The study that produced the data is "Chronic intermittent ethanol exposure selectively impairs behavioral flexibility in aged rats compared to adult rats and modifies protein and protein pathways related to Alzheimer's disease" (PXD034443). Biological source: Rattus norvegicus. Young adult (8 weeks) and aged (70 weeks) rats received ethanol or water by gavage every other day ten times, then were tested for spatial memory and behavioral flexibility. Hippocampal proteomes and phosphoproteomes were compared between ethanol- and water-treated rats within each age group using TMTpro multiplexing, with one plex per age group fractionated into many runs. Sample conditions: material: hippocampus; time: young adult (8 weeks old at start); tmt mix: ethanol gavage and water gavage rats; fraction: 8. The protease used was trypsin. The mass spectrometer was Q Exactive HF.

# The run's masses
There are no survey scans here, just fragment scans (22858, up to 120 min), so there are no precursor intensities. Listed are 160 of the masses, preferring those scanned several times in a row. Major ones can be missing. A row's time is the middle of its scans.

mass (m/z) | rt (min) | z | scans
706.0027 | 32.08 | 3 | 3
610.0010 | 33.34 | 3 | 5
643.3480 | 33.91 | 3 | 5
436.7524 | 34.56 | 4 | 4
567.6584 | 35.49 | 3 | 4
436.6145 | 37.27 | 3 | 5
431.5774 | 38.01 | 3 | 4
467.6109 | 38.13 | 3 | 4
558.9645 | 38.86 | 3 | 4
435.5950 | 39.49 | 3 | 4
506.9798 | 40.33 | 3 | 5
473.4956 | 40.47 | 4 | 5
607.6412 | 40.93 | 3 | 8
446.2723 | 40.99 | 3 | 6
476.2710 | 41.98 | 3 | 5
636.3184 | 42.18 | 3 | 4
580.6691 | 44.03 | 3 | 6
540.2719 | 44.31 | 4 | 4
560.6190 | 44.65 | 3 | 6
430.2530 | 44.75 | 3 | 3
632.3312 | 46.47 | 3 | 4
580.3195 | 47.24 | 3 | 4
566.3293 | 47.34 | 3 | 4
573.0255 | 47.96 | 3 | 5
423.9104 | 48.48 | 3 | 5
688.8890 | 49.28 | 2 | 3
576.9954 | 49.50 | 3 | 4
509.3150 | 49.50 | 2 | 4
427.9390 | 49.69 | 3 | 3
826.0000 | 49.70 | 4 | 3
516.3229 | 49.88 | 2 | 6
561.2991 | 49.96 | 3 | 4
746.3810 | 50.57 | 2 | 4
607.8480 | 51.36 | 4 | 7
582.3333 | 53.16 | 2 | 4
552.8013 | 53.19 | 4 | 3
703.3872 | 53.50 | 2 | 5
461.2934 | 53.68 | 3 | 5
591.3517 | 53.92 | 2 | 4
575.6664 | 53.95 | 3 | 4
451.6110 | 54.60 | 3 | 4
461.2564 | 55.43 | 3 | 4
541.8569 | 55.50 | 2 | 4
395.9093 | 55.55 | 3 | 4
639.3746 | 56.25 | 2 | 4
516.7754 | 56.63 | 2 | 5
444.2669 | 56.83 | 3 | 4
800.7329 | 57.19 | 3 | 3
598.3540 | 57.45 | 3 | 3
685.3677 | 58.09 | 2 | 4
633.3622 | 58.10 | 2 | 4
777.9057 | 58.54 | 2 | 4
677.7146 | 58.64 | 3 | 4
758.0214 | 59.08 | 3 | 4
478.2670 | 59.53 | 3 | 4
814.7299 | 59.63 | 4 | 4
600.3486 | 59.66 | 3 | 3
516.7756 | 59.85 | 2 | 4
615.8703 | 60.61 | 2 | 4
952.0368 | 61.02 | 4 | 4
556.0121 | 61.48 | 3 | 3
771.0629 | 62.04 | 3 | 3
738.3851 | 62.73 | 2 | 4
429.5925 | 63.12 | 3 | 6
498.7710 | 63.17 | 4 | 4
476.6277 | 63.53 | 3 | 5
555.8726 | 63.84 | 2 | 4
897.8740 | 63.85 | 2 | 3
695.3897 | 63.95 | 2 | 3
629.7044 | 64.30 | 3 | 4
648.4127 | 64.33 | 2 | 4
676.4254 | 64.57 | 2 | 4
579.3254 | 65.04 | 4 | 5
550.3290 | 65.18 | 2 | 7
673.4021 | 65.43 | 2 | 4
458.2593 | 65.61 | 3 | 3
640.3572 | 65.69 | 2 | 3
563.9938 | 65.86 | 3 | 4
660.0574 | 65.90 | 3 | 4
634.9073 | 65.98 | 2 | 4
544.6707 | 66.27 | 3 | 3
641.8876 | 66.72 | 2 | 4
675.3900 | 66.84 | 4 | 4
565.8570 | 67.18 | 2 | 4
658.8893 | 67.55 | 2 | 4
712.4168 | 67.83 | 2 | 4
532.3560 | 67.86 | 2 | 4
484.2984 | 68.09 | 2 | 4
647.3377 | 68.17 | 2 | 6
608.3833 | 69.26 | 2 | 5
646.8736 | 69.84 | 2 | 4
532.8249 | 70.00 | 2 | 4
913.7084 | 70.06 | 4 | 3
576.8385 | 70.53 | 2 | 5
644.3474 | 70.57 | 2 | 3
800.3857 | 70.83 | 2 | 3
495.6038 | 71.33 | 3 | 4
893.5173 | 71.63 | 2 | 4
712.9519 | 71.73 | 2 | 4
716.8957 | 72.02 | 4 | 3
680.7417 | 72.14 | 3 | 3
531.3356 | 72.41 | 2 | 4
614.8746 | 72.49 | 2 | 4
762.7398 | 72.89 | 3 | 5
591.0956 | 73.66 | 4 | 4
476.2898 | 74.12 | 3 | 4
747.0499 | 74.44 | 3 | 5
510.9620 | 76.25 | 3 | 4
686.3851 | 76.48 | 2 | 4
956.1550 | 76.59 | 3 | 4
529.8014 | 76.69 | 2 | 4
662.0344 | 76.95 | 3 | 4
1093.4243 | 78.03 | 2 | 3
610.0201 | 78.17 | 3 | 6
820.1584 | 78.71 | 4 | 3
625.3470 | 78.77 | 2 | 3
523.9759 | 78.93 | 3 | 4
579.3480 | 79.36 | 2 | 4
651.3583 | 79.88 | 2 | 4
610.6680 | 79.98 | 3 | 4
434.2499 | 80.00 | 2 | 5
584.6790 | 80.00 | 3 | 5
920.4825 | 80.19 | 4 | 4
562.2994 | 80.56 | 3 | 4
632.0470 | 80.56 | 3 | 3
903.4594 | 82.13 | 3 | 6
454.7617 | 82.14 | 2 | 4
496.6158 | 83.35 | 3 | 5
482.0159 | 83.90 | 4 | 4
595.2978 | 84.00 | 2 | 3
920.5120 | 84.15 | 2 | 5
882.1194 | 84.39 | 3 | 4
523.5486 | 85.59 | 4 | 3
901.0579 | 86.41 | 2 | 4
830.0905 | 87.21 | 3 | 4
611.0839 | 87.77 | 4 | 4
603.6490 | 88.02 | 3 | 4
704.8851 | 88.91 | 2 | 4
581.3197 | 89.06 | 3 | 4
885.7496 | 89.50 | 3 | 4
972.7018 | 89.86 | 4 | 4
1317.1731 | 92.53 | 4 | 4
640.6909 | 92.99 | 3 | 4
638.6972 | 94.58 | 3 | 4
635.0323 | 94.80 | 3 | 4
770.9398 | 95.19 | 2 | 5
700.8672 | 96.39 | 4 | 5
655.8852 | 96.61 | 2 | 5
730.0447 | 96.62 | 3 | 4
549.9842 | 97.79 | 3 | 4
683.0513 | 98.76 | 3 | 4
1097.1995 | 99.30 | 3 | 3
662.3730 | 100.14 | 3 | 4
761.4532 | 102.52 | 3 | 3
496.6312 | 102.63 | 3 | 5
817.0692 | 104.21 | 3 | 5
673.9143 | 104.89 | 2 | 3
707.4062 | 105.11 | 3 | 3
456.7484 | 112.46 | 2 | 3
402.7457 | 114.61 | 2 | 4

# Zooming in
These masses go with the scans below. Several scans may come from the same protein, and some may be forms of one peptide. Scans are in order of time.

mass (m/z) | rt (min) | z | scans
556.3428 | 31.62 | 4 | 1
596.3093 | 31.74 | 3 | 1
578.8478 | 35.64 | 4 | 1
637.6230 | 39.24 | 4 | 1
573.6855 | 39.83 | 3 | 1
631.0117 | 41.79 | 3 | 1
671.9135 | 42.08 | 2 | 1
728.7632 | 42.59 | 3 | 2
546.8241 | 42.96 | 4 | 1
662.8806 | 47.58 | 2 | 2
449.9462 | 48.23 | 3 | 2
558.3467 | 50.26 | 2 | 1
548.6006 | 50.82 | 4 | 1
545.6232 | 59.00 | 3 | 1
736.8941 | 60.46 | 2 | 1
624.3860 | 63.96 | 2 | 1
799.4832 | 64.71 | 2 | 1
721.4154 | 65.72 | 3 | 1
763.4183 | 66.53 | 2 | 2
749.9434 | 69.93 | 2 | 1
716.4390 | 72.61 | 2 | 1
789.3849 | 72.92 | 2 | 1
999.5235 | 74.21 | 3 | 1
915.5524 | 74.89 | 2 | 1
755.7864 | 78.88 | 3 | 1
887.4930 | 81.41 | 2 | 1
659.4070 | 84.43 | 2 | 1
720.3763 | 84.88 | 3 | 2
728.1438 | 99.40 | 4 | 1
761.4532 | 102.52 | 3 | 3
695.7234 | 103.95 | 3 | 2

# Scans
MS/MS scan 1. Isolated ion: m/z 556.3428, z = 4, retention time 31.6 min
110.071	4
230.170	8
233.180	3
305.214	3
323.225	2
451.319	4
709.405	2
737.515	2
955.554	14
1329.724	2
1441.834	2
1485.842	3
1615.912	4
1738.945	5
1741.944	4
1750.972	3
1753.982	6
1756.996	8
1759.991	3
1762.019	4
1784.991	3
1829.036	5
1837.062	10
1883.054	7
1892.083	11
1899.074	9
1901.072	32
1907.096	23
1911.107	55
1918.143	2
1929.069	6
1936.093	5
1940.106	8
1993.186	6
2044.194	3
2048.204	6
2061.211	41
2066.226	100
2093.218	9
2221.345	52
Peptide: [TMTpro]-K[TMTpro]SEQK[TMTpro]EEK[TMTpro]
Posterior probability: 90%
Source protein: Translation initiation factor IF-2, mitochondrial (Mtif2, A0ABZ3NN93)
Matched peaks: 451.319 -> y1+; 1485.842 -> y7+; 305.214 -> cleaved tag; 709.405 -> y3+; 737.515 -> b1+

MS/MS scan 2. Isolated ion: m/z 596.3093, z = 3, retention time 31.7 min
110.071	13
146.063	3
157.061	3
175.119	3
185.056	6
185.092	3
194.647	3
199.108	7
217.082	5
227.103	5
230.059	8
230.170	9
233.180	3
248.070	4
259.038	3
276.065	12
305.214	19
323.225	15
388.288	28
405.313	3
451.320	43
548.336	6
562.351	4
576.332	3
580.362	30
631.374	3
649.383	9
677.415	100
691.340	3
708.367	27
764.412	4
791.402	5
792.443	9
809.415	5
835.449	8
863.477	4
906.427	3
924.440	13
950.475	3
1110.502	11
Peptide: C[Carbamidomethyl]DK[TMTpro]TDADPEK[TMTpro]
Posterior probability: 99%
Source protein: Translation initiation factor IF-2, mitochondrial (Mtif2, A0ABZ3NN93)
Matched peaks: 677.415 -> y3+; 451.320 -> y1+; 580.362 -> y2+; 708.367 -> b3+; 305.214 -> cleaved tag; 924.440 -> b5+; 276.065 -> b2+; 1110.502 -> b7+; 792.443 -> y4+; 649.383 -> int. DK[TMTpro]T; 199.108 -> int. PE-CO; 548.336 -> int. DK[TMTpro]; 809.415 -> b4+; 217.082 -> int. TD; 791.402 -> b4-H2O+; 227.103 -> int. PE; 562.351 -> y2-H2O+; 764.412 -> int. DK[TMTpro]TD; 863.477 -> y5+; 248.070 -> a2+; 691.340 -> b3-NH3+; 906.427 -> b5-H2O+; 631.374 -> int. DK[TMTpro]T-H2O

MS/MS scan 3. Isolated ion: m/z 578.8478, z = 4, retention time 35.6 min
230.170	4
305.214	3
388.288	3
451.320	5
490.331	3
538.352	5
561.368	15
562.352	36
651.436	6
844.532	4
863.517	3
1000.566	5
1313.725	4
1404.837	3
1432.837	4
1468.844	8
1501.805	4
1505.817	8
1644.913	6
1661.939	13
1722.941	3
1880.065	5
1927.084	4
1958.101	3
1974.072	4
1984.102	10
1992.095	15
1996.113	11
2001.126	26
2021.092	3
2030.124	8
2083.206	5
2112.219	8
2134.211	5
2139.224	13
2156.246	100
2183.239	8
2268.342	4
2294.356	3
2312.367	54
Peptide: [TMTpro]-KGPTRPPRPGTPDLSK[TMTpro]
Posterior probability: 60%
Alternative assignments: K[TMTpro]GPTRPPRPGTPDLSK[TMTpro] (30%)
Source protein: WD repeat-containing protein 7 (Wdr7, Q9ERH3)
Matched peaks, assuming the first: 2312.367 -> parent+; 1661.939 -> b13+; 1468.844 -> y11+; 1644.913 -> b13-NH3+; 651.436 -> y3+; 1880.065 -> y15+; 451.320 -> y1+; 538.352 -> y2+; 1432.837 -> b11-NH3+; 844.532 -> b5+; 305.214 -> cleaved tag; 490.331 -> b2+; 863.517 -> y5+

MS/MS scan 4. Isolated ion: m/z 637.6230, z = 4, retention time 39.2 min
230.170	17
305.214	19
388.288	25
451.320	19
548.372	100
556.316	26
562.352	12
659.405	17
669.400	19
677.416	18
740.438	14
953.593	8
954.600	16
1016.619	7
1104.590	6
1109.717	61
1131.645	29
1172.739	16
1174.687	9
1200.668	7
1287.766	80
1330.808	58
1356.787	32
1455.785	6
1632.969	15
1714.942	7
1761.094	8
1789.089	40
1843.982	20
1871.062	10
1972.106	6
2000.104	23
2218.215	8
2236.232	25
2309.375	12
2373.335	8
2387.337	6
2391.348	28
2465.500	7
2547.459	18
Peptide: [TMTpro]-GGHIAK[TMTpro]DC[Trioxidation]K[TMTpro]EPK[TMTpro]
Posterior probability: 90%
Source protein: CCHC-type zinc finger nucleic acid binding protein (Cnbp, P62634)
Matched peaks: 548.372 -> y2+; 1287.766 -> b7+; 1109.717 -> y4+; 556.316 -> b3+; 2000.104 -> b10+; 451.320 -> y1+; 305.214 -> cleaved tag; 669.400 -> b4+; 677.416 -> y3+; 2547.459 -> parent+; 659.405 -> y3-H2O+; 1172.739 -> b6+; 740.438 -> b5+; 562.352 -> int. K[TMTpro]E; 1871.062 -> b9+; 1972.106 -> a10+

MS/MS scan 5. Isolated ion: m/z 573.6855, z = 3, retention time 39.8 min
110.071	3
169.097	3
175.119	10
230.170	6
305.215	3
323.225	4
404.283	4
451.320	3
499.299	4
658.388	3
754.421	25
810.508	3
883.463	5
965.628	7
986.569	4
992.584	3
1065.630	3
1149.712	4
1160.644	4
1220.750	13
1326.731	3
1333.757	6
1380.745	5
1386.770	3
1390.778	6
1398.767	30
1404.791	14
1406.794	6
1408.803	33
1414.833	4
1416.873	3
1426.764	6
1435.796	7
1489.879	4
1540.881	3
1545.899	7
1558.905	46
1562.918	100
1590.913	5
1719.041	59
Peptide: [TMTpro]-VK[TMTpro]EPSAPVQR
Posterior probability: 99%
Source protein: Formin 1 (Fmn1, D4A4Y9)
Matched peaks: 1719.041 -> parent+; 754.421 -> y7+; 1220.750 -> b6+; 175.119 -> y1+; 965.628 -> b3+; 883.463 -> y8+; 404.283 -> b1+; 499.299 -> y4+; 1149.712 -> b5+; 1416.873 -> b8+; 658.388 -> y9++; 305.215 -> cleaved tag

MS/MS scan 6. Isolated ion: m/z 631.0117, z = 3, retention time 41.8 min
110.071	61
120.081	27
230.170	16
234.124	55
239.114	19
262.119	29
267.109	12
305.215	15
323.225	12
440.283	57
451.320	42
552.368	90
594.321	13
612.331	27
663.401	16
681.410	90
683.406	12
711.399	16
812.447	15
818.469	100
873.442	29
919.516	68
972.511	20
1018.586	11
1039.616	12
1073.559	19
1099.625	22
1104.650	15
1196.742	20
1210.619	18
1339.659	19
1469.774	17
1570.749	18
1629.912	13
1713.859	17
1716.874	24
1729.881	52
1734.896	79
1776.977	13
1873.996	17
Peptide: [TMTpro]-NFGSYVTHETK[TMTpro]
Posterior probability: 99%
Source protein: Dynein light chain 1, cytoplasmic (Dynll1, P63170) (or a close relative)
Matched peaks: 818.469 -> y4+; 681.410 -> y3+; 552.368 -> y2+; 919.516 -> y5+; 110.071 -> H immonium; 451.320 -> y1+; 873.442 -> b5+; 120.081 -> F immonium; 972.511 -> b6+; 1073.559 -> b7+; 239.114 -> int. TH; 1339.659 -> b9+; 1210.619 -> b8+; 663.401 -> y3-H2O+; 305.215 -> cleaved tag; 267.109 -> int. HE; 1018.586 -> y6+

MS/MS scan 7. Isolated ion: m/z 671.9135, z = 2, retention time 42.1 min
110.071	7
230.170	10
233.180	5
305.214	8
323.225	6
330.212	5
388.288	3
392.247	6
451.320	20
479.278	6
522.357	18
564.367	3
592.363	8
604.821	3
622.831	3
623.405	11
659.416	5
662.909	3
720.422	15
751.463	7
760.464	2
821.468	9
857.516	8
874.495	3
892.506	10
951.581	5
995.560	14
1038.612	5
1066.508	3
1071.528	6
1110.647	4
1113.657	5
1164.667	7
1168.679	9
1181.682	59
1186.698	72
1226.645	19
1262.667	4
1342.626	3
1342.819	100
Peptide: [TMTpro]-SSLQTAK[TMTpro]
Posterior probability: 99%
Source protein: MIA SH3 domain ER export factor 3 (Mia3, A0ABK0LMS4)
Matched peaks: 1342.819 -> parent+; 451.320 -> y1+; 522.357 -> y2+; 720.422 -> b4+; 623.405 -> y3+; 892.506 -> b6+; 821.468 -> b5+; 305.214 -> cleaved tag; 592.363 -> b3+; 751.463 -> y4+; 392.247 -> b1+; 479.278 -> b2+; 951.581 -> y6+; 564.367 -> a3+; 662.909 -> parent-H2O++; 874.495 -> b6-H2O+

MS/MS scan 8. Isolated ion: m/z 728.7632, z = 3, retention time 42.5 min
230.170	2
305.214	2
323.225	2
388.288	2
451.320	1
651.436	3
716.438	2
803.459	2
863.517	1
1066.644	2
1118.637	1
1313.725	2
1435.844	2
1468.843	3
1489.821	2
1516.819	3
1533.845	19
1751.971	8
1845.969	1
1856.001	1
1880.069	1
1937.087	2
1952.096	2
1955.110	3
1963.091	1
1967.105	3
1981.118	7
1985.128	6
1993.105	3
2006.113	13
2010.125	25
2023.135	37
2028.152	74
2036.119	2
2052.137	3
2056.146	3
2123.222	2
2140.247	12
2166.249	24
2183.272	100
Peptide: [TMTpro]-GPTRPPRPGTPDLSK[TMTpro]
Posterior probability: 90%
Source protein: WD repeat-containing protein 7 (Wdr7, Q9ERH3)
Matched peaks: 1533.845 -> b12+; 651.436 -> y3+; 1468.843 -> y11+; 1516.819 -> b12-NH3+; 716.438 -> b4+; 1066.644 -> b7+; 305.214 -> cleaved tag; 451.320 -> y1+; 863.517 -> y5+; 1118.637 -> y8+

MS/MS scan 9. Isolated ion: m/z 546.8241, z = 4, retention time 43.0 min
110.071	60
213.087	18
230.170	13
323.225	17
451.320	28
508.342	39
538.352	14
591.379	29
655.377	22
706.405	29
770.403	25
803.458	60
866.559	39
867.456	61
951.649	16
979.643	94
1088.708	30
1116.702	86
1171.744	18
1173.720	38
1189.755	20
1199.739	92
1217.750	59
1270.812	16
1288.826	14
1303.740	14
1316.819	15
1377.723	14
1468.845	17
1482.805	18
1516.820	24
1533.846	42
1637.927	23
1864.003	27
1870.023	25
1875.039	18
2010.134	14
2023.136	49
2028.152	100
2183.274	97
Peptide: [TMTpro]-K[TMTpro]EIHTVPDM[Oxidation]GK[TMTpro] selected as M+1
Posterior probability: 90%
Source protein: Serine/threonine-protein phosphatase 2A activator (Ptpa, A0ABK0L0P6)
Matched peaks: 2183.274 -> parent+; 979.643 -> b3+; 1199.739 -> b5-H2O+; 1116.702 -> b4+; 867.456 -> y5+; 803.458 -> y5-CH4SO+; 110.071 -> H immonium; 1217.750 -> b5+; 866.559 -> b2+; 508.342 -> y2+; 1088.708 -> a4+; 591.379 -> y3-CH4SO+; 706.405 -> y4-CH4SO+; 451.320 -> y1+; 770.403 -> y4+; 655.377 -> y3+; 1189.755 -> a5+; 213.087 -> int. PD; 951.649 -> a3+; 1316.819 -> b6+; 1288.826 -> a6+

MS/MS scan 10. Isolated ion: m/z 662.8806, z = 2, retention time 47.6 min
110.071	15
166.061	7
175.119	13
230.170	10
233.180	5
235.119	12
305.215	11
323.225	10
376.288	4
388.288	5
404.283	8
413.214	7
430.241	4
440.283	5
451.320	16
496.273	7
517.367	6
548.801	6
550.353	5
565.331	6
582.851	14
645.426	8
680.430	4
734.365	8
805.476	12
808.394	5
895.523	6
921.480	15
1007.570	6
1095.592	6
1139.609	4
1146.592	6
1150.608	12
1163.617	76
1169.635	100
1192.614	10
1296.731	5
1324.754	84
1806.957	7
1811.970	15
Peptide: [TMTpro]-VIYSQPSAR
Posterior probability: 90%
Source protein: Junctional adhesion molecule A (F11r, Q9JHY1)
Matched peaks: 1324.754 -> parent+; 921.480 -> y8+; 175.119 -> y1+; 305.215 -> cleaved tag; 404.283 -> b1+; 413.214 -> y4-NH3+; 517.367 -> b2+; 895.523 -> b5+; 808.394 -> y7+; 376.288 -> a1+; 430.241 -> y4+; 680.430 -> b3+

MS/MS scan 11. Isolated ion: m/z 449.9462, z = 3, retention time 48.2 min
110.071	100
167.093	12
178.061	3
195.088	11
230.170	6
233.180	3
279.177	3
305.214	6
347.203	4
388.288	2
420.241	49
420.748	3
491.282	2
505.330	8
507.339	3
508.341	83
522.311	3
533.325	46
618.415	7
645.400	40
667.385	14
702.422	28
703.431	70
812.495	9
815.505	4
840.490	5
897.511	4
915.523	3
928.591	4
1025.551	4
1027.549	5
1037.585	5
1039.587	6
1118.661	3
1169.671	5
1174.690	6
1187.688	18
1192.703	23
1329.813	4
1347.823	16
Peptide: [TMTpro]-DLLGHGK[TMTpro]
Posterior probability: 99%
Source protein: RCG40012, isoform CRA_a (Pgm2l1, A6I6M0)
Matched peaks: 110.071 -> H immonium; 508.341 -> y2+; 703.431 -> b4+; 420.241 -> b1+; 533.325 -> b2+; 645.400 -> y3+; 702.422 -> y4+; 1347.823 -> parent+; 167.093 -> int. GH-CO; 195.088 -> int. GH; 812.495 -> a5+; 505.330 -> a2+; 618.415 -> a3+; 305.214 -> cleaved tag; 840.490 -> b5+; 928.591 -> y6+; 897.511 -> b6+; 815.505 -> y5+; 420.748 -> b5++

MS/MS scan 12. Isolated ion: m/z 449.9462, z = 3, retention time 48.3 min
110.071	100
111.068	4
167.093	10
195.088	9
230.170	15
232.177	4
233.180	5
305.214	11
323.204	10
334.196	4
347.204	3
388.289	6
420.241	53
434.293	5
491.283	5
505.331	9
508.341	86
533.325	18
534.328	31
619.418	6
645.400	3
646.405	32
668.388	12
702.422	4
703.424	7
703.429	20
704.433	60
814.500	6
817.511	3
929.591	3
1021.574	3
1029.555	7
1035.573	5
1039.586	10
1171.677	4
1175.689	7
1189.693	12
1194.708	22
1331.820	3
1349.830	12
The same precursor as scan 11 and at about the same time. Shared peaks include that scan's b1+, b2+, b4+, y2+, y3+ and y4+.
Peptide: [TMTpro]-DLLGHGK[TMTpro]
Posterior probability: 98%
Source protein: RCG40012, isoform CRA_a (Pgm2l1, A6I6M0)
Matched peaks: 110.071 -> H immonium; 508.341 -> y2+; 420.241 -> b1+; 646.405 -> b3+; 703.429 -> b4+; 533.325 -> b2+; 305.214 -> cleaved tag; 167.093 -> int. GH-CO; 323.204 -> y3++; 195.088 -> int. GH; 505.331 -> a2+; 434.293 -> y1-NH3+; 702.422 -> y4+; 645.400 -> y3+

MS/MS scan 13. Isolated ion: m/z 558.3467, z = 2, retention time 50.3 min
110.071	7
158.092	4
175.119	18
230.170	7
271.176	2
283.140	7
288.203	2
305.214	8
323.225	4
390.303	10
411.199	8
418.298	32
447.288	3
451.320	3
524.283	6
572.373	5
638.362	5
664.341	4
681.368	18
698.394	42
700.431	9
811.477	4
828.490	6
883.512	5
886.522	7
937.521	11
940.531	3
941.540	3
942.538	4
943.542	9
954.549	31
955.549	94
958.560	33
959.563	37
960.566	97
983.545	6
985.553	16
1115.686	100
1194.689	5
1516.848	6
Peptide: [TMTpro]-LPGQQLR
Posterior probability: 98%
Source protein: Sorting nexin-17 (Snx17, Q6AYS6)
Matched peaks: 1115.686 -> parent+; 698.394 -> y6+; 418.298 -> b1+; 681.368 -> y6-NH3+; 175.119 -> y1+; 390.303 -> a1+; 700.431 -> b4+; 411.199 -> int. PGQQ; 305.214 -> cleaved tag; 283.140 -> int. PGQ; 524.283 -> int. PGQQL; 828.490 -> b5+; 572.373 -> b3+; 158.092 -> y1-NH3+; 271.176 -> y2-NH3+; 288.203 -> y2+

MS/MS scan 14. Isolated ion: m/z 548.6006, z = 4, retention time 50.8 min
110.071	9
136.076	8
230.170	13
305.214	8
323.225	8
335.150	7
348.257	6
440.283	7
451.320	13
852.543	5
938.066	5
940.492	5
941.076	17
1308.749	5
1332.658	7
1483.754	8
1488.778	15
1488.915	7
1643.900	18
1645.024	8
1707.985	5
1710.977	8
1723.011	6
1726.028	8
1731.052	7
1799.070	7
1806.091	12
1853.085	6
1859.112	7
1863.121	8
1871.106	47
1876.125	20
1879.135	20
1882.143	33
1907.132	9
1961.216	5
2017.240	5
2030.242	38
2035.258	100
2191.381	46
Peptide: [TMTpro]-K[TMTpro]DEDVLK[TMTpro]K[TMTpro]
Posterior probability: 90%
Source protein: ATP-dependent RNA helicase DDX39A (Ddx39a, Q5U216)
Matched peaks: 2191.381 -> parent+; 451.320 -> y1+; 305.214 -> cleaved tag; 852.543 -> b2+; 1308.749 -> b6+

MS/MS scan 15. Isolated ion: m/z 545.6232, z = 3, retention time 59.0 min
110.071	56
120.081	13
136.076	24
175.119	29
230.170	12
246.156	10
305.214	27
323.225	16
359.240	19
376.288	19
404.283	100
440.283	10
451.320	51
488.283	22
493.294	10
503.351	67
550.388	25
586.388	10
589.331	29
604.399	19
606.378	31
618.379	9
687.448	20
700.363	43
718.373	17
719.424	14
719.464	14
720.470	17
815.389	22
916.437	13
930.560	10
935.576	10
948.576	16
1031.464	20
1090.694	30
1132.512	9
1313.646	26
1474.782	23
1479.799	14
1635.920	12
Peptide: [TMTpro]-VVTDTD[Dehydrated]ETELAR
Posterior probability: 70%
Alternative assignments: [TMTpro]-VVTDTDE[Dehydrated]TELAR (10%); [TMTpro]-VVTDT[Dehydrated]DETELAR (10%)
Source protein: Eukaryotic translation initiation factor 2 subunit 1 (Eif2s1, P68101)
Matched peaks, assuming the first: 404.283 -> b1+; 503.351 -> b2+; 700.363 -> y6-H2O+; 589.331 -> y5+; 175.119 -> y1+; 305.214 -> cleaved tag; 815.389 -> y7+; 488.283 -> y4+; 1031.464 -> y9+; 359.240 -> y3+; 376.288 -> a1+; 604.399 -> b3+; 718.373 -> y6+; 719.424 -> b4+; 916.437 -> y8+; 246.156 -> y2+; 586.388 -> b3-H2O+; 1132.512 -> y10+

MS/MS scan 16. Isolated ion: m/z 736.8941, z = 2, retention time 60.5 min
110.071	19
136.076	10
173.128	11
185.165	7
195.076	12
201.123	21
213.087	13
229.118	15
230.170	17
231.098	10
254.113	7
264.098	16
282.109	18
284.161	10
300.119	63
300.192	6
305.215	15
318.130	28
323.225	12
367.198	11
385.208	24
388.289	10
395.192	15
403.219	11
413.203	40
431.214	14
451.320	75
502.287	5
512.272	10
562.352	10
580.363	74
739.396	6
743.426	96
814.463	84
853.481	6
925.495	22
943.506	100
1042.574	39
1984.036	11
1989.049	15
Peptide: ETSLVEAYEK[TMTpro]
Posterior probability: 99%
Source protein: Dihydropyrimidinase-related protein 5 (Dpysl5, Q9JHU0)
Matched peaks: 943.506 -> y5+; 743.426 -> y3+; 814.463 -> y4+; 451.320 -> y1+; 580.363 -> y2+; 300.119 -> b3-H2O+; 413.203 -> b4-H2O+; 1042.574 -> y6+; 318.130 -> b3+; 925.495 -> y5-H2O+; 201.123 -> int. SL; 229.118 -> int. VE; 305.215 -> cleaved tag; 431.214 -> b4+; 213.087 -> b2-H2O+; 403.219 -> a4+; 173.128 -> int. SL-CO; 562.352 -> y2-H2O+; 512.272 -> b5-H2O+; 136.076 -> Y immonium; 231.098 -> b2+; 300.192 -> int. SLV

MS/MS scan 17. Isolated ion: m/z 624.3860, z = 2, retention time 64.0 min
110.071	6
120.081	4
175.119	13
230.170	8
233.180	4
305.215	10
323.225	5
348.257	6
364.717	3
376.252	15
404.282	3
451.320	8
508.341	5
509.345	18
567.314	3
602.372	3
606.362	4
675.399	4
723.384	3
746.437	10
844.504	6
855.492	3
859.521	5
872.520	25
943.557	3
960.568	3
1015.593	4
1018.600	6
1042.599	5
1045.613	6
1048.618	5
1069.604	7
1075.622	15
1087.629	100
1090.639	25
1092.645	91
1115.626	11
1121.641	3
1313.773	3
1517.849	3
Peptide: [TMTpro]-APTTALTLR
Posterior probability: 99%
Source protein: SH3 and multiple ankyrin repeat domains protein 2 (Shank2, Q9QX74)
Matched peaks: 872.520 -> y8+; 376.252 -> b1+; 175.119 -> y1+; 305.215 -> cleaved tag; 746.437 -> b5+; 348.257 -> a1+; 859.521 -> b6+; 675.399 -> b4+; 855.492 -> y8-NH3+; 960.568 -> b7+

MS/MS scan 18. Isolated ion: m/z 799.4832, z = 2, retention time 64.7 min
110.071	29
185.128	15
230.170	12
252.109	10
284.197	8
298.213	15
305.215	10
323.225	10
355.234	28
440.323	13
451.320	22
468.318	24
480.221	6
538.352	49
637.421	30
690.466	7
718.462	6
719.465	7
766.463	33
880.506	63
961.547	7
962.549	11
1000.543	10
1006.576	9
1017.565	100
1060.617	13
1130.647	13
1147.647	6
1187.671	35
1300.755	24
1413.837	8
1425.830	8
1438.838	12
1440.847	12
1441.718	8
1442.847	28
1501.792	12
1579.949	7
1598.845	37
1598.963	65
Peptide: LAILGIHNEVSK[TMTpro]
Posterior probability: 99%
Source protein: Alpha-actinin-1 (Actn1, Q9Z1P2)
Matched peaks: 1017.565 -> y6+; 880.506 -> y5+; 538.352 -> y2+; 1187.671 -> y8+; 766.463 -> y4+; 637.421 -> y3+; 110.071 -> H immonium; 355.234 -> int. AILG; 468.318 -> b5+; 1300.755 -> y9+; 451.320 -> y1+; 185.128 -> b2+; 298.213 -> b3+; 440.323 -> a5+; 1130.647 -> y7+; 1060.617 -> b10+; 1000.543 -> y6-NH3+; 252.109 -> int. HN; 305.215 -> cleaved tag; 1413.837 -> y10+; 284.197 -> int. ILG; 690.466 -> a7+; 961.547 -> b9+; 718.462 -> b7+; 480.221 -> int. HNEV; 1147.647 -> b11+

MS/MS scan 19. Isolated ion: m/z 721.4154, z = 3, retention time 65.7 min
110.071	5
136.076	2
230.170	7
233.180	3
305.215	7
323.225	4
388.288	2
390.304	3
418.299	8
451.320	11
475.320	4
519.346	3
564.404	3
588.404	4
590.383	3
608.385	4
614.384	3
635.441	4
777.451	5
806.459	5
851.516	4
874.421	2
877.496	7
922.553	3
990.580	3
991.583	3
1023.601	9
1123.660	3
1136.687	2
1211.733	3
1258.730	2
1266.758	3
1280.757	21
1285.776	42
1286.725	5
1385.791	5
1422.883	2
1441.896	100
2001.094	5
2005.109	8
Peptide: [TMTpro]-K[TMTpro]GDDVYVYYK[TMTpro]
Posterior probability: 90%
Source protein: MIA SH3 domain ER export factor 3 (Mia3, A0ABK0LMS4)
Matched peaks: 451.320 -> y1+; 305.215 -> cleaved tag; 777.451 -> y3+; 1286.725 -> b6+; 1385.791 -> b7+; 1123.660 -> b5+; 614.384 -> y2+; 136.076 -> Y immonium; 1258.730 -> a6+

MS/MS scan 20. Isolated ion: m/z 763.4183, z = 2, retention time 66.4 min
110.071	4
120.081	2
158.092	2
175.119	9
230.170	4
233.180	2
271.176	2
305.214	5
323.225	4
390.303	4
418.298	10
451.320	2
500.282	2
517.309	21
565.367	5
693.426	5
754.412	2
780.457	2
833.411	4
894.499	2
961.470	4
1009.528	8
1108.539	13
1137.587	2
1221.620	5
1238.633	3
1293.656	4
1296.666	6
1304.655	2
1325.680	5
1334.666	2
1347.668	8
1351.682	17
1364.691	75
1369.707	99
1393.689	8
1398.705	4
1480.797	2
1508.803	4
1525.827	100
Peptide: [TMTpro]-LFQSNDQTLR
Posterior probability: 99%
Source protein: Coatomer subunit gamma (Copg2, A0ABK0L4I3)
Matched peaks: 1525.827 -> parent+; 517.309 -> y4+; 1108.539 -> y9+; 418.298 -> b1+; 175.119 -> y1+; 1009.528 -> b6+; 693.426 -> b3+; 305.214 -> cleaved tag; 565.367 -> b2+; 833.411 -> y7+; 390.303 -> a1+; 961.470 -> y8+; 1238.633 -> b8+; 894.499 -> b5+; 780.457 -> b4+; 754.412 -> parent-H2O++; 1137.587 -> b7+; 120.081 -> F immonium; 158.092 -> y1-NH3+; 271.176 -> y2-NH3+; 500.282 -> y4-NH3+

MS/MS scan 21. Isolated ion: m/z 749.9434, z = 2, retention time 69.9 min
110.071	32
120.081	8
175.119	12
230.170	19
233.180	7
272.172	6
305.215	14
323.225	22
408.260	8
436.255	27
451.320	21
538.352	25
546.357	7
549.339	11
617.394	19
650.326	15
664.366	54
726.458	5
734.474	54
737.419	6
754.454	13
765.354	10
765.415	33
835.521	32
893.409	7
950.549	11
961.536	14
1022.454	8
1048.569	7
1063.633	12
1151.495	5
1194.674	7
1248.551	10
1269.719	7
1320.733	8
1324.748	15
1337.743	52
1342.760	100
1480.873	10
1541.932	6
Peptide: [TMTpro]-MLDTPVSK[TMTpro]
Posterior probability: 99%
Source protein: MIA SH3 domain ER export factor 3 (Mia3, A0ABK0LMS4)
Matched peaks: 734.474 -> y4+; 664.366 -> b3+; 765.415 -> b4+; 835.521 -> y5+; 436.255 -> b1+; 538.352 -> y2+; 451.320 -> y1+; 305.215 -> cleaved tag; 961.536 -> b6+; 1063.633 -> y7+; 549.339 -> b2+; 950.549 -> y6+; 408.260 -> a1+; 1048.569 -> b7+; 737.419 -> a4+

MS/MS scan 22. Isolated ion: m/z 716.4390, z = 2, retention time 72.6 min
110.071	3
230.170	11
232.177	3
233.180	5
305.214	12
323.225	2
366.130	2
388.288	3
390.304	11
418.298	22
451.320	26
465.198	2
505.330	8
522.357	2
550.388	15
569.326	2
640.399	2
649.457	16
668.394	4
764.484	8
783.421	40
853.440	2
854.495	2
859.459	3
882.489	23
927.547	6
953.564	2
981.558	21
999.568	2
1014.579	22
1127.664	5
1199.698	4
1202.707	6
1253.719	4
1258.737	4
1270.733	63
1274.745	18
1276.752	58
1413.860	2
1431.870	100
Peptide: [TMTpro]-ISYDVVK[TMTpro]
Posterior probability: 99%
Source protein: Coatomer subunit gamma (Copg2, A0ABK0L4I3)
Matched peaks: 1431.870 -> parent+; 783.421 -> b4+; 451.320 -> y1+; 882.489 -> b5+; 1014.579 -> y6+; 418.298 -> b1+; 981.558 -> b6+; 649.457 -> y3+; 550.388 -> y2+; 305.214 -> cleaved tag; 390.304 -> a1+; 764.484 -> y4+; 505.330 -> b2+; 927.547 -> y5+; 668.394 -> b3+; 854.495 -> a5+; 640.399 -> a3+; 953.564 -> a6+; 366.130 -> int. SYD; 465.198 -> int. SYDV

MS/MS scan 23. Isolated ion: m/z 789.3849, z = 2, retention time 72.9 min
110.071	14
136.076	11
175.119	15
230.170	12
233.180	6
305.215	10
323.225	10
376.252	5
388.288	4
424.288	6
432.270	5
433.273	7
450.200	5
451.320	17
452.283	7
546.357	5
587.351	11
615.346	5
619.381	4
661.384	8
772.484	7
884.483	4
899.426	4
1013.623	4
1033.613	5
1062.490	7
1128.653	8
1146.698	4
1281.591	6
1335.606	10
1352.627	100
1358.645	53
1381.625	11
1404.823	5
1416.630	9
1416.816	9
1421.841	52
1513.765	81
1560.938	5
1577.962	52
Peptide: [TMTpro]-FYM[Oxidation]VSYYER
Posterior probability: 90%
Source protein: WD repeat-containing protein 7 (Wdr7, Q9ERH3)
Matched peaks: 175.119 -> y1+; 587.351 -> a2+; 136.076 -> Y immonium; 305.215 -> cleaved tag; 452.283 -> b1+; 1062.490 -> y8-CH4SO+; 424.288 -> a1+; 450.200 -> y3-NH3+; 615.346 -> b2+; 899.426 -> y7-CH4SO+; 884.483 -> b5-CH4SO+

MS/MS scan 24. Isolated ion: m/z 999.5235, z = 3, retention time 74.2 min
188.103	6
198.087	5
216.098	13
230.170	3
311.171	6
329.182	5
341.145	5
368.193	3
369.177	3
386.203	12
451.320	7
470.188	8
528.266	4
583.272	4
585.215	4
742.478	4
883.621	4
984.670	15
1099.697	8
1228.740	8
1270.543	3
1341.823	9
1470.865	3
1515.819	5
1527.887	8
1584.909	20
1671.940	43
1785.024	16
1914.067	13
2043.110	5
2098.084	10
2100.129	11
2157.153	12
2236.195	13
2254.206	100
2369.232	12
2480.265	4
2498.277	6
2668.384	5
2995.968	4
Peptide: NTLGLEDPGGEEISGGELEDTK[TMTpro]K[TMTpro]
Posterior probability: 99%
Source protein: MIA SH3 domain ER export factor 3 (Mia3, A0ABK0LMS4)
Matched peaks: 2254.206 -> y16+; 1671.940 -> y10+; 1584.909 -> y9+; 1785.024 -> y11+; 984.670 -> y3+; 216.098 -> b2+; 2236.195 -> y16-H2O+; 1914.067 -> y12+; 386.203 -> b4+; 2369.232 -> y17+; 2157.153 -> y15+; 2100.129 -> y14+; 1341.823 -> y6+; 1099.697 -> y4+; 1527.887 -> y8+; 1228.740 -> y5+; 470.188 -> int. PGGEE; 451.320 -> y1+; 2498.277 -> y18+; 311.171 -> b3-H2O+; 188.103 -> a2+; 198.087 -> b2-H2O+; 2668.384 -> y20+; 341.145 -> int. PGGE; 2043.110 -> y13+; 329.182 -> b3+; 583.272 -> int. PGGEEI; 883.621 -> y2+; 2480.265 -> y18-H2O+; 369.177 -> b4-NH3+; 1470.865 -> y7+; 368.193 -> b4-H2O+

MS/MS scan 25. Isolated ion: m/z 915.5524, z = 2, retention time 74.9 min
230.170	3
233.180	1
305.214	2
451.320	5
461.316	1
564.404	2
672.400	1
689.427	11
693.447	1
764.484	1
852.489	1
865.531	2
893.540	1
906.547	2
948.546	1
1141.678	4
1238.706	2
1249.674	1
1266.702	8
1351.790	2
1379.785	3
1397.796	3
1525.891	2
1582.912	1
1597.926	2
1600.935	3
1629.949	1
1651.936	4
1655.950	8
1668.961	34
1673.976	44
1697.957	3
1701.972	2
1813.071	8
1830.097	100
Peptide: [TMTpro]-RLDYITAEIK[TMTpro]
Posterior probability: 99%
Source protein: Prefoldin subunit 6 (Pfdn6, F7EQJ2)
Matched peaks: 1830.097 -> parent+; 689.427 -> b3+; 1266.702 -> b8+; 451.320 -> y1+; 1141.678 -> y7+; 1379.785 -> b9+; 564.404 -> y2+; 906.547 -> parent-H2O++; 1238.706 -> y8-H2O+; 865.531 -> y5+; 1351.790 -> y9-H2O+; 305.214 -> cleaved tag; 672.400 -> b3-NH3+; 461.316 -> b1+; 693.447 -> y3+; 764.484 -> y4+; 1249.674 -> b8-NH3+; 852.489 -> b4+; 948.546 -> b5-NH3+

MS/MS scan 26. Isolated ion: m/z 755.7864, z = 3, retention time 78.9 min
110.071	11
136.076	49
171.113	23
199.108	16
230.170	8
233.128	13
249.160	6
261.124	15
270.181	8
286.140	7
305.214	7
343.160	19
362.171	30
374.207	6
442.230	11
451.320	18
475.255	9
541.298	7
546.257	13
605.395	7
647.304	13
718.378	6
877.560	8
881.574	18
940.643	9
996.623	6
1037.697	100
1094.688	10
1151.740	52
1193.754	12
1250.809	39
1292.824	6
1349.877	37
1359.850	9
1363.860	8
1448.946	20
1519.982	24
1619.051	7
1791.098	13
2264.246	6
Peptide: TPYLGDVAVVVNPGK[TMTpro]K[TMTpro]
Posterior probability: 99%
Source protein: Dihydropyrimidinase-related protein 5 (Dpysl5, Q9JHU0)
Matched peaks: 1037.697 -> y4+; 1151.740 -> y5+; 136.076 -> Y immonium; 1250.809 -> y6+; 1349.877 -> y7+; 362.171 -> b3+; 1519.982 -> y9+; 171.113 -> a2+; 1448.946 -> y8+; 343.160 -> int. GDVA; 451.320 -> y1+; 199.108 -> b2+; 261.124 -> int. PY; 233.128 -> int. PY-CO; 1791.098 -> y12+; 546.257 -> int. PYLGD; 647.304 -> b6+; 940.643 -> y3+; 475.255 -> b4+; 270.181 -> int. VAV; 286.140 -> int. LGD; 305.214 -> cleaved tag; 1619.051 -> y10+; 374.207 -> int. PYL

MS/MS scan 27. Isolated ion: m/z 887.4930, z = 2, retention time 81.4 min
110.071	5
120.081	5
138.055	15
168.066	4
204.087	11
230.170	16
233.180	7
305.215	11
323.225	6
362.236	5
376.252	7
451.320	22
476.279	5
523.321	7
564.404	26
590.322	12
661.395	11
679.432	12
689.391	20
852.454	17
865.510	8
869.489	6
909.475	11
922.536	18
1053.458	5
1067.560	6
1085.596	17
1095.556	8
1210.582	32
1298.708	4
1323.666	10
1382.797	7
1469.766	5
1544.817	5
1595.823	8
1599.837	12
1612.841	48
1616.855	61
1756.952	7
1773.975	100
Peptide: [TMTpro]-GNGGVYGWDLK[TMTpro]
Posterior probability: 99%
Source protein: Dolichol-phosphate mannosyltransferase subunit 1 (rCG_32280, A6JXN6)
Matched peaks: 1773.975 -> parent+; 1210.582 -> b9+; 564.404 -> y2+; 451.320 -> y1+; 689.391 -> b5+; 922.536 -> y5+; 1085.596 -> y6+; 852.454 -> b6+; 590.322 -> b4+; 679.432 -> y3+; 661.395 -> a5+; 909.475 -> b7+; 305.215 -> cleaved tag; 1323.666 -> b10+; 865.510 -> y4+; 1095.556 -> b8+; 1067.560 -> a8+; 362.236 -> b1+; 476.279 -> b2+; 1298.708 -> y9+

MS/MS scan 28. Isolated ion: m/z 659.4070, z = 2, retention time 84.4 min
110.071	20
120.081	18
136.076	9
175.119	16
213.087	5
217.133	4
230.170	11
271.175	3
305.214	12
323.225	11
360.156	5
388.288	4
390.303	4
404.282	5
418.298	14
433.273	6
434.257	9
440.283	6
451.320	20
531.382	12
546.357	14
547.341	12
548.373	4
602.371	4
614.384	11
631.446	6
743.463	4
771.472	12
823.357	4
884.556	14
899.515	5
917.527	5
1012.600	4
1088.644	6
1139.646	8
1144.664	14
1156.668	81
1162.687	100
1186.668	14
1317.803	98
Peptide: [TMTpro]-ELPVSSLIR
Posterior probability: 90%
Source protein: Formin 1 (Fmn1, D4A4Y9)
Matched peaks: 1317.803 -> parent+; 175.119 -> y1+; 884.556 -> y8+; 771.472 -> y7+; 305.214 -> cleaved tag; 547.341 -> b2+; 434.257 -> b1+; 917.527 -> b6+; 899.515 -> b6-H2O+; 1012.600 -> b7-H2O+; 743.463 -> b4+; 271.175 -> y2-NH3+

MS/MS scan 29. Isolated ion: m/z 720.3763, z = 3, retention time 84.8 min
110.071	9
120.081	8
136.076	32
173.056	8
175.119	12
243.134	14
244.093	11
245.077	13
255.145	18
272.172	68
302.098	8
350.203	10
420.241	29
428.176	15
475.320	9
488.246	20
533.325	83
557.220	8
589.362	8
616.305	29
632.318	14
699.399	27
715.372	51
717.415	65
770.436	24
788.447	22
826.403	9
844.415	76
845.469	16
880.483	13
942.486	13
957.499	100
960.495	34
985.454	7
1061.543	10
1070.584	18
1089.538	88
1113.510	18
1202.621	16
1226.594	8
Peptide: [TMTpro]-DLPSAGDEILEVQSEPR
Posterior probability: 99%
Source protein: Translation initiation factor IF-2, mitochondrial (Mtif2, A0ABZ3NN93)
Matched peaks: 957.499 -> y8+; 1089.538 -> b8+; 533.325 -> b2+; 844.415 -> y7+; 272.172 -> y2+; 717.415 -> b4+; 715.372 -> y6+; 960.495 -> b7+; 616.305 -> y5+; 420.241 -> b1+; 699.399 -> b4-H2O+; 770.436 -> b5-H2O+; 788.447 -> b5+; 488.246 -> y4+; 1070.584 -> y9+; 255.145 -> y2-NH3+; 845.469 -> b6+; 1202.621 -> b9+; 428.176 -> int. PSAGD; 243.134 -> int. EI; 942.486 -> b7-H2O+; 245.077 -> int. DE; 175.119 -> y1+; 244.093 -> int. AGD; 1061.543 -> a8+; 826.403 -> y7-H2O+; 173.056 -> int. GD; 557.220 -> int. PSAGDE; 302.098 -> int. GDE

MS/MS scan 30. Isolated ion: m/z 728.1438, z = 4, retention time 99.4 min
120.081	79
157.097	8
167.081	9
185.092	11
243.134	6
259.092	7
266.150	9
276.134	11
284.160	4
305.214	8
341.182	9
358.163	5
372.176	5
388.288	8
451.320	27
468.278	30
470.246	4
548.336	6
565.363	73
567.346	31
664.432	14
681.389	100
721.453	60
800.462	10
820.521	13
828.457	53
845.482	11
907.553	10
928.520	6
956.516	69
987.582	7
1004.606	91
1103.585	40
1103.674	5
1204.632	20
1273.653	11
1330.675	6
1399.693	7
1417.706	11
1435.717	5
Peptide: [TMTpro]-YVNFQFTSGSLEEVPSVGVNK[TMTpro]
Posterior probability: 99%
Source protein: Biliverdin reductase A (Blvra, P46844)
Matched peaks: 681.389 -> b3+; 1004.606 -> y7+; 120.081 -> F immonium; 565.363 -> y2+; 956.516 -> b5+; 721.453 -> y4+; 828.457 -> b4+; 1103.585 -> b6+; 567.346 -> b2+; 468.278 -> b1+; 451.320 -> y1+; 1204.632 -> b7+; 664.432 -> y3+; 820.521 -> y5+; 1417.706 -> b10-H2O+; 185.092 -> int. PS; 1273.653 -> b8-H2O+; 276.134 -> int. FQ; 800.462 -> a4+; 907.553 -> y6+; 167.081 -> int. PS-H2O; 266.150 -> int. VPS-H2O; 341.182 -> int. PSVG; 305.214 -> cleaved tag; 157.097 -> int. VG; 259.092 -> int. EE; 987.582 -> y7-NH3+; 1330.675 -> b9-H2O+; 928.520 -> a5+; 243.134 -> int. LE; 548.336 -> y2-NH3+; 358.163 -> int. EEV; 1103.674 -> y8+; 1435.717 -> b10+; 372.176 -> int. LEE; 284.160 -> int. VPS

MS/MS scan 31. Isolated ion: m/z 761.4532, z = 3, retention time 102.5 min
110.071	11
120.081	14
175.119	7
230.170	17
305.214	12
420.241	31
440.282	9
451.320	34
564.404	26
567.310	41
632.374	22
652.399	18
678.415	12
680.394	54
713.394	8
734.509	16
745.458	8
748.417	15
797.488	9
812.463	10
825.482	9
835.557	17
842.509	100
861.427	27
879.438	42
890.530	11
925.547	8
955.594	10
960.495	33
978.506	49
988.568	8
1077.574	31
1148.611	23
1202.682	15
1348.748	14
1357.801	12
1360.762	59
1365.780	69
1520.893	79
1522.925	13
Peptide: [TMTpro]-TQEDTVVALSVTGILK[TMTpro]
Posterior probability: 99%
Source protein: WD repeat-containing protein 7 (Wdr7, Q9ERH3)
Matched peaks: 978.506 -> b6+; 879.438 -> b5+; 451.320 -> y1+; 960.495 -> b6-H2O+; 1077.574 -> b7+; 861.427 -> b5-H2O+; 564.404 -> y2+; 1148.611 -> b8+; 835.557 -> y5+; 734.509 -> y4+; 305.214 -> cleaved tag

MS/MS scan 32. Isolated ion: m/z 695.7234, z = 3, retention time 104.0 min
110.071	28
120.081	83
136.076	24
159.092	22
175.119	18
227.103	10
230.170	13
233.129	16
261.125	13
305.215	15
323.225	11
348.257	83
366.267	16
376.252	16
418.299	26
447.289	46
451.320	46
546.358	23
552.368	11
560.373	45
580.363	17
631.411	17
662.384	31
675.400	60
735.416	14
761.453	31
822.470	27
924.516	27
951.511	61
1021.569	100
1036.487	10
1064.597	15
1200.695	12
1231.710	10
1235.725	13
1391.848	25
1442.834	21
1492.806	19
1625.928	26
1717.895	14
Peptide: [TMTpro]-LQEFELPYVSVTSLR
Posterior probability: 99%
Source protein: Sorting nexin-17 (Snx17, Q6AYS6)
Matched peaks: 1021.569 -> y9+; 120.081 -> F immonium; 951.511 -> b5+; 675.400 -> b3+; 761.453 -> y7+; 662.384 -> y6+; 822.470 -> b4+; 924.516 -> y8+; 418.299 -> b1+; 136.076 -> Y immonium; 546.358 -> b2+; 1492.806 -> b10-H2O+; 175.119 -> y1+; 233.129 -> int. PY-CO; 1064.597 -> b6+; 305.215 -> cleaved tag; 261.125 -> int. PY

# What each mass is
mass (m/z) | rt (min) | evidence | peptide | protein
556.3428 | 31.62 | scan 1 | [TMTpro]-K[TMTpro]SEQK[TMTpro]EEK[TMTpro] | Mtif2
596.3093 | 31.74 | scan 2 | C[Carbamidomethyl]DK[TMTpro]TDADPEK[TMTpro] | Mtif2
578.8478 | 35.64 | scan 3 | [TMTpro]-KGPTRPPRPGTPDLSK[TMTpro] (site uncertain) | Wdr7
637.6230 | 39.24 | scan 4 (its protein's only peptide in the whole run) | [TMTpro]-GGHIAK[TMTpro]DC[Trioxidation]K[TMTpro]EPK[TMTpro] | Cnbp (rests on one peptide)
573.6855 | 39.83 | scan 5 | [TMTpro]-VK[TMTpro]EPSAPVQR | Fmn1
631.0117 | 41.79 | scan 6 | [TMTpro]-NFGSYVTHETK[TMTpro] | Dynll1 (or a close relative)
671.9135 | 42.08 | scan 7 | [TMTpro]-SSLQTAK[TMTpro] | Mia3
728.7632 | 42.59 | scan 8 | [TMTpro]-GPTRPPRPGTPDLSK[TMTpro] | Wdr7
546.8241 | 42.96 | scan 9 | [TMTpro]-K[TMTpro]EIHTVPDM[Oxidation]GK[TMTpro] selected as M+1 | Ptpa
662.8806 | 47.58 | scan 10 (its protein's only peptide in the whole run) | [TMTpro]-VIYSQPSAR | F11r (rests on one peptide)
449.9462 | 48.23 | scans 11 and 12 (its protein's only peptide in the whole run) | [TMTpro]-DLLGHGK[TMTpro] | Pgm2l1 (rests on one peptide)
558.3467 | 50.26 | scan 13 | [TMTpro]-LPGQQLR | Snx17
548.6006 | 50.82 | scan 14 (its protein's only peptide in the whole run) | [TMTpro]-K[TMTpro]DEDVLK[TMTpro]K[TMTpro] | Ddx39a (rests on one peptide)
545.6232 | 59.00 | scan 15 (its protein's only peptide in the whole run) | [TMTpro]-VVTDTD[Dehydrated]ETELAR (site uncertain) | Eif2s1 (rests on one peptide)
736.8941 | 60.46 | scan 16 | ETSLVEAYEK[TMTpro] | Dpysl5
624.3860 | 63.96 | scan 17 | [TMTpro]-APTTALTLR | Shank2
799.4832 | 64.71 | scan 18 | LAILGIHNEVSK[TMTpro] | Actn1
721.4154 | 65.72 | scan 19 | [TMTpro]-K[TMTpro]GDDVYVYYK[TMTpro] | Mia3
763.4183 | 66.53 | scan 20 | [TMTpro]-LFQSNDQTLR | Copg2
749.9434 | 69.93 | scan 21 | [TMTpro]-MLDTPVSK[TMTpro] | Mia3
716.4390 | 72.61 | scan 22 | [TMTpro]-ISYDVVK[TMTpro] | Copg2
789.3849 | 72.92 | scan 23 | [TMTpro]-FYM[Oxidation]VSYYER | Wdr7
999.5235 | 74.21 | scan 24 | NTLGLEDPGGEEISGGELEDTK[TMTpro]K[TMTpro] | Mia3
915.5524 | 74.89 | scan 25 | [TMTpro]-RLDYITAEIK[TMTpro] | Pfdn6
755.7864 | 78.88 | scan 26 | TPYLGDVAVVVNPGK[TMTpro]K[TMTpro] | Dpysl5
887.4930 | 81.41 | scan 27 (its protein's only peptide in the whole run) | [TMTpro]-GNGGVYGWDLK[TMTpro] | Dolichol-phosphate mannosyltransferase subunit 1 (A6JXN6) (rests on one peptide)
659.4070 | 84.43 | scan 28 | [TMTpro]-ELPVSSLIR | Fmn1
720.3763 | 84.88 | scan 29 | [TMTpro]-DLPSAGDEILEVQSEPR | Mtif2
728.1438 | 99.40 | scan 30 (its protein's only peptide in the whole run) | [TMTpro]-YVNFQFTSGSLEEVPSVGVNK[TMTpro] | Blvra (rests on one peptide)
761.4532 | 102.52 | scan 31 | [TMTpro]-TQEDTVVALSVTGILK[TMTpro] | Wdr7
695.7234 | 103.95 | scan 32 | [TMTpro]-LQEFELPYVSVTSLR | Snx17

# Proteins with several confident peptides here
- Scans 1, 2 and 29: 3 peptides of Translation initiation factor IF-2, mitochondrial (Mtif2, A0ABZ3NN93). These scans cover residues 293-302, 426-442 and 451-458 of its 730 residues.
- Scans 3, 8, 23 and 31: 4 peptides of WD repeat-containing protein 7 (Wdr7, Q9ERH3). These scans cover residues 172-187, 916-931 and 1354-1362 of its 1488 residues.
- Scans 5 and 28: 2 peptides of Formin 1 (Fmn1, D4A4Y9). These scans cover residues 142-150 and 336-345 of its 1429 residues.
- Scans 7, 19, 21 and 24: 4 peptides of MIA SH3 domain ER export factor 3 (Mia3, A0ABK0LMS4). These scans cover residues 68-77, 850-872, 981-988 and 1566-1572 of its 1968 residues.
- Scans 13 and 32: 2 peptides of Sorting nexin-17 (Snx17, Q6AYS6). These scans cover residues 179-193 and 303-309 of its 470 residues.
- Scans 16 and 26: 2 peptides of Dihydropyrimidinase-related protein 5 (Dpysl5, Q9JHU0). These scans cover residues 106-115 and 490-505 of its 564 residues.
- Scans 20 and 22: 2 peptides of Coatomer subunit gamma (Copg2, A0ABK0L4I3). These scans cover residues 91-100 and 184-190 of its 886 residues.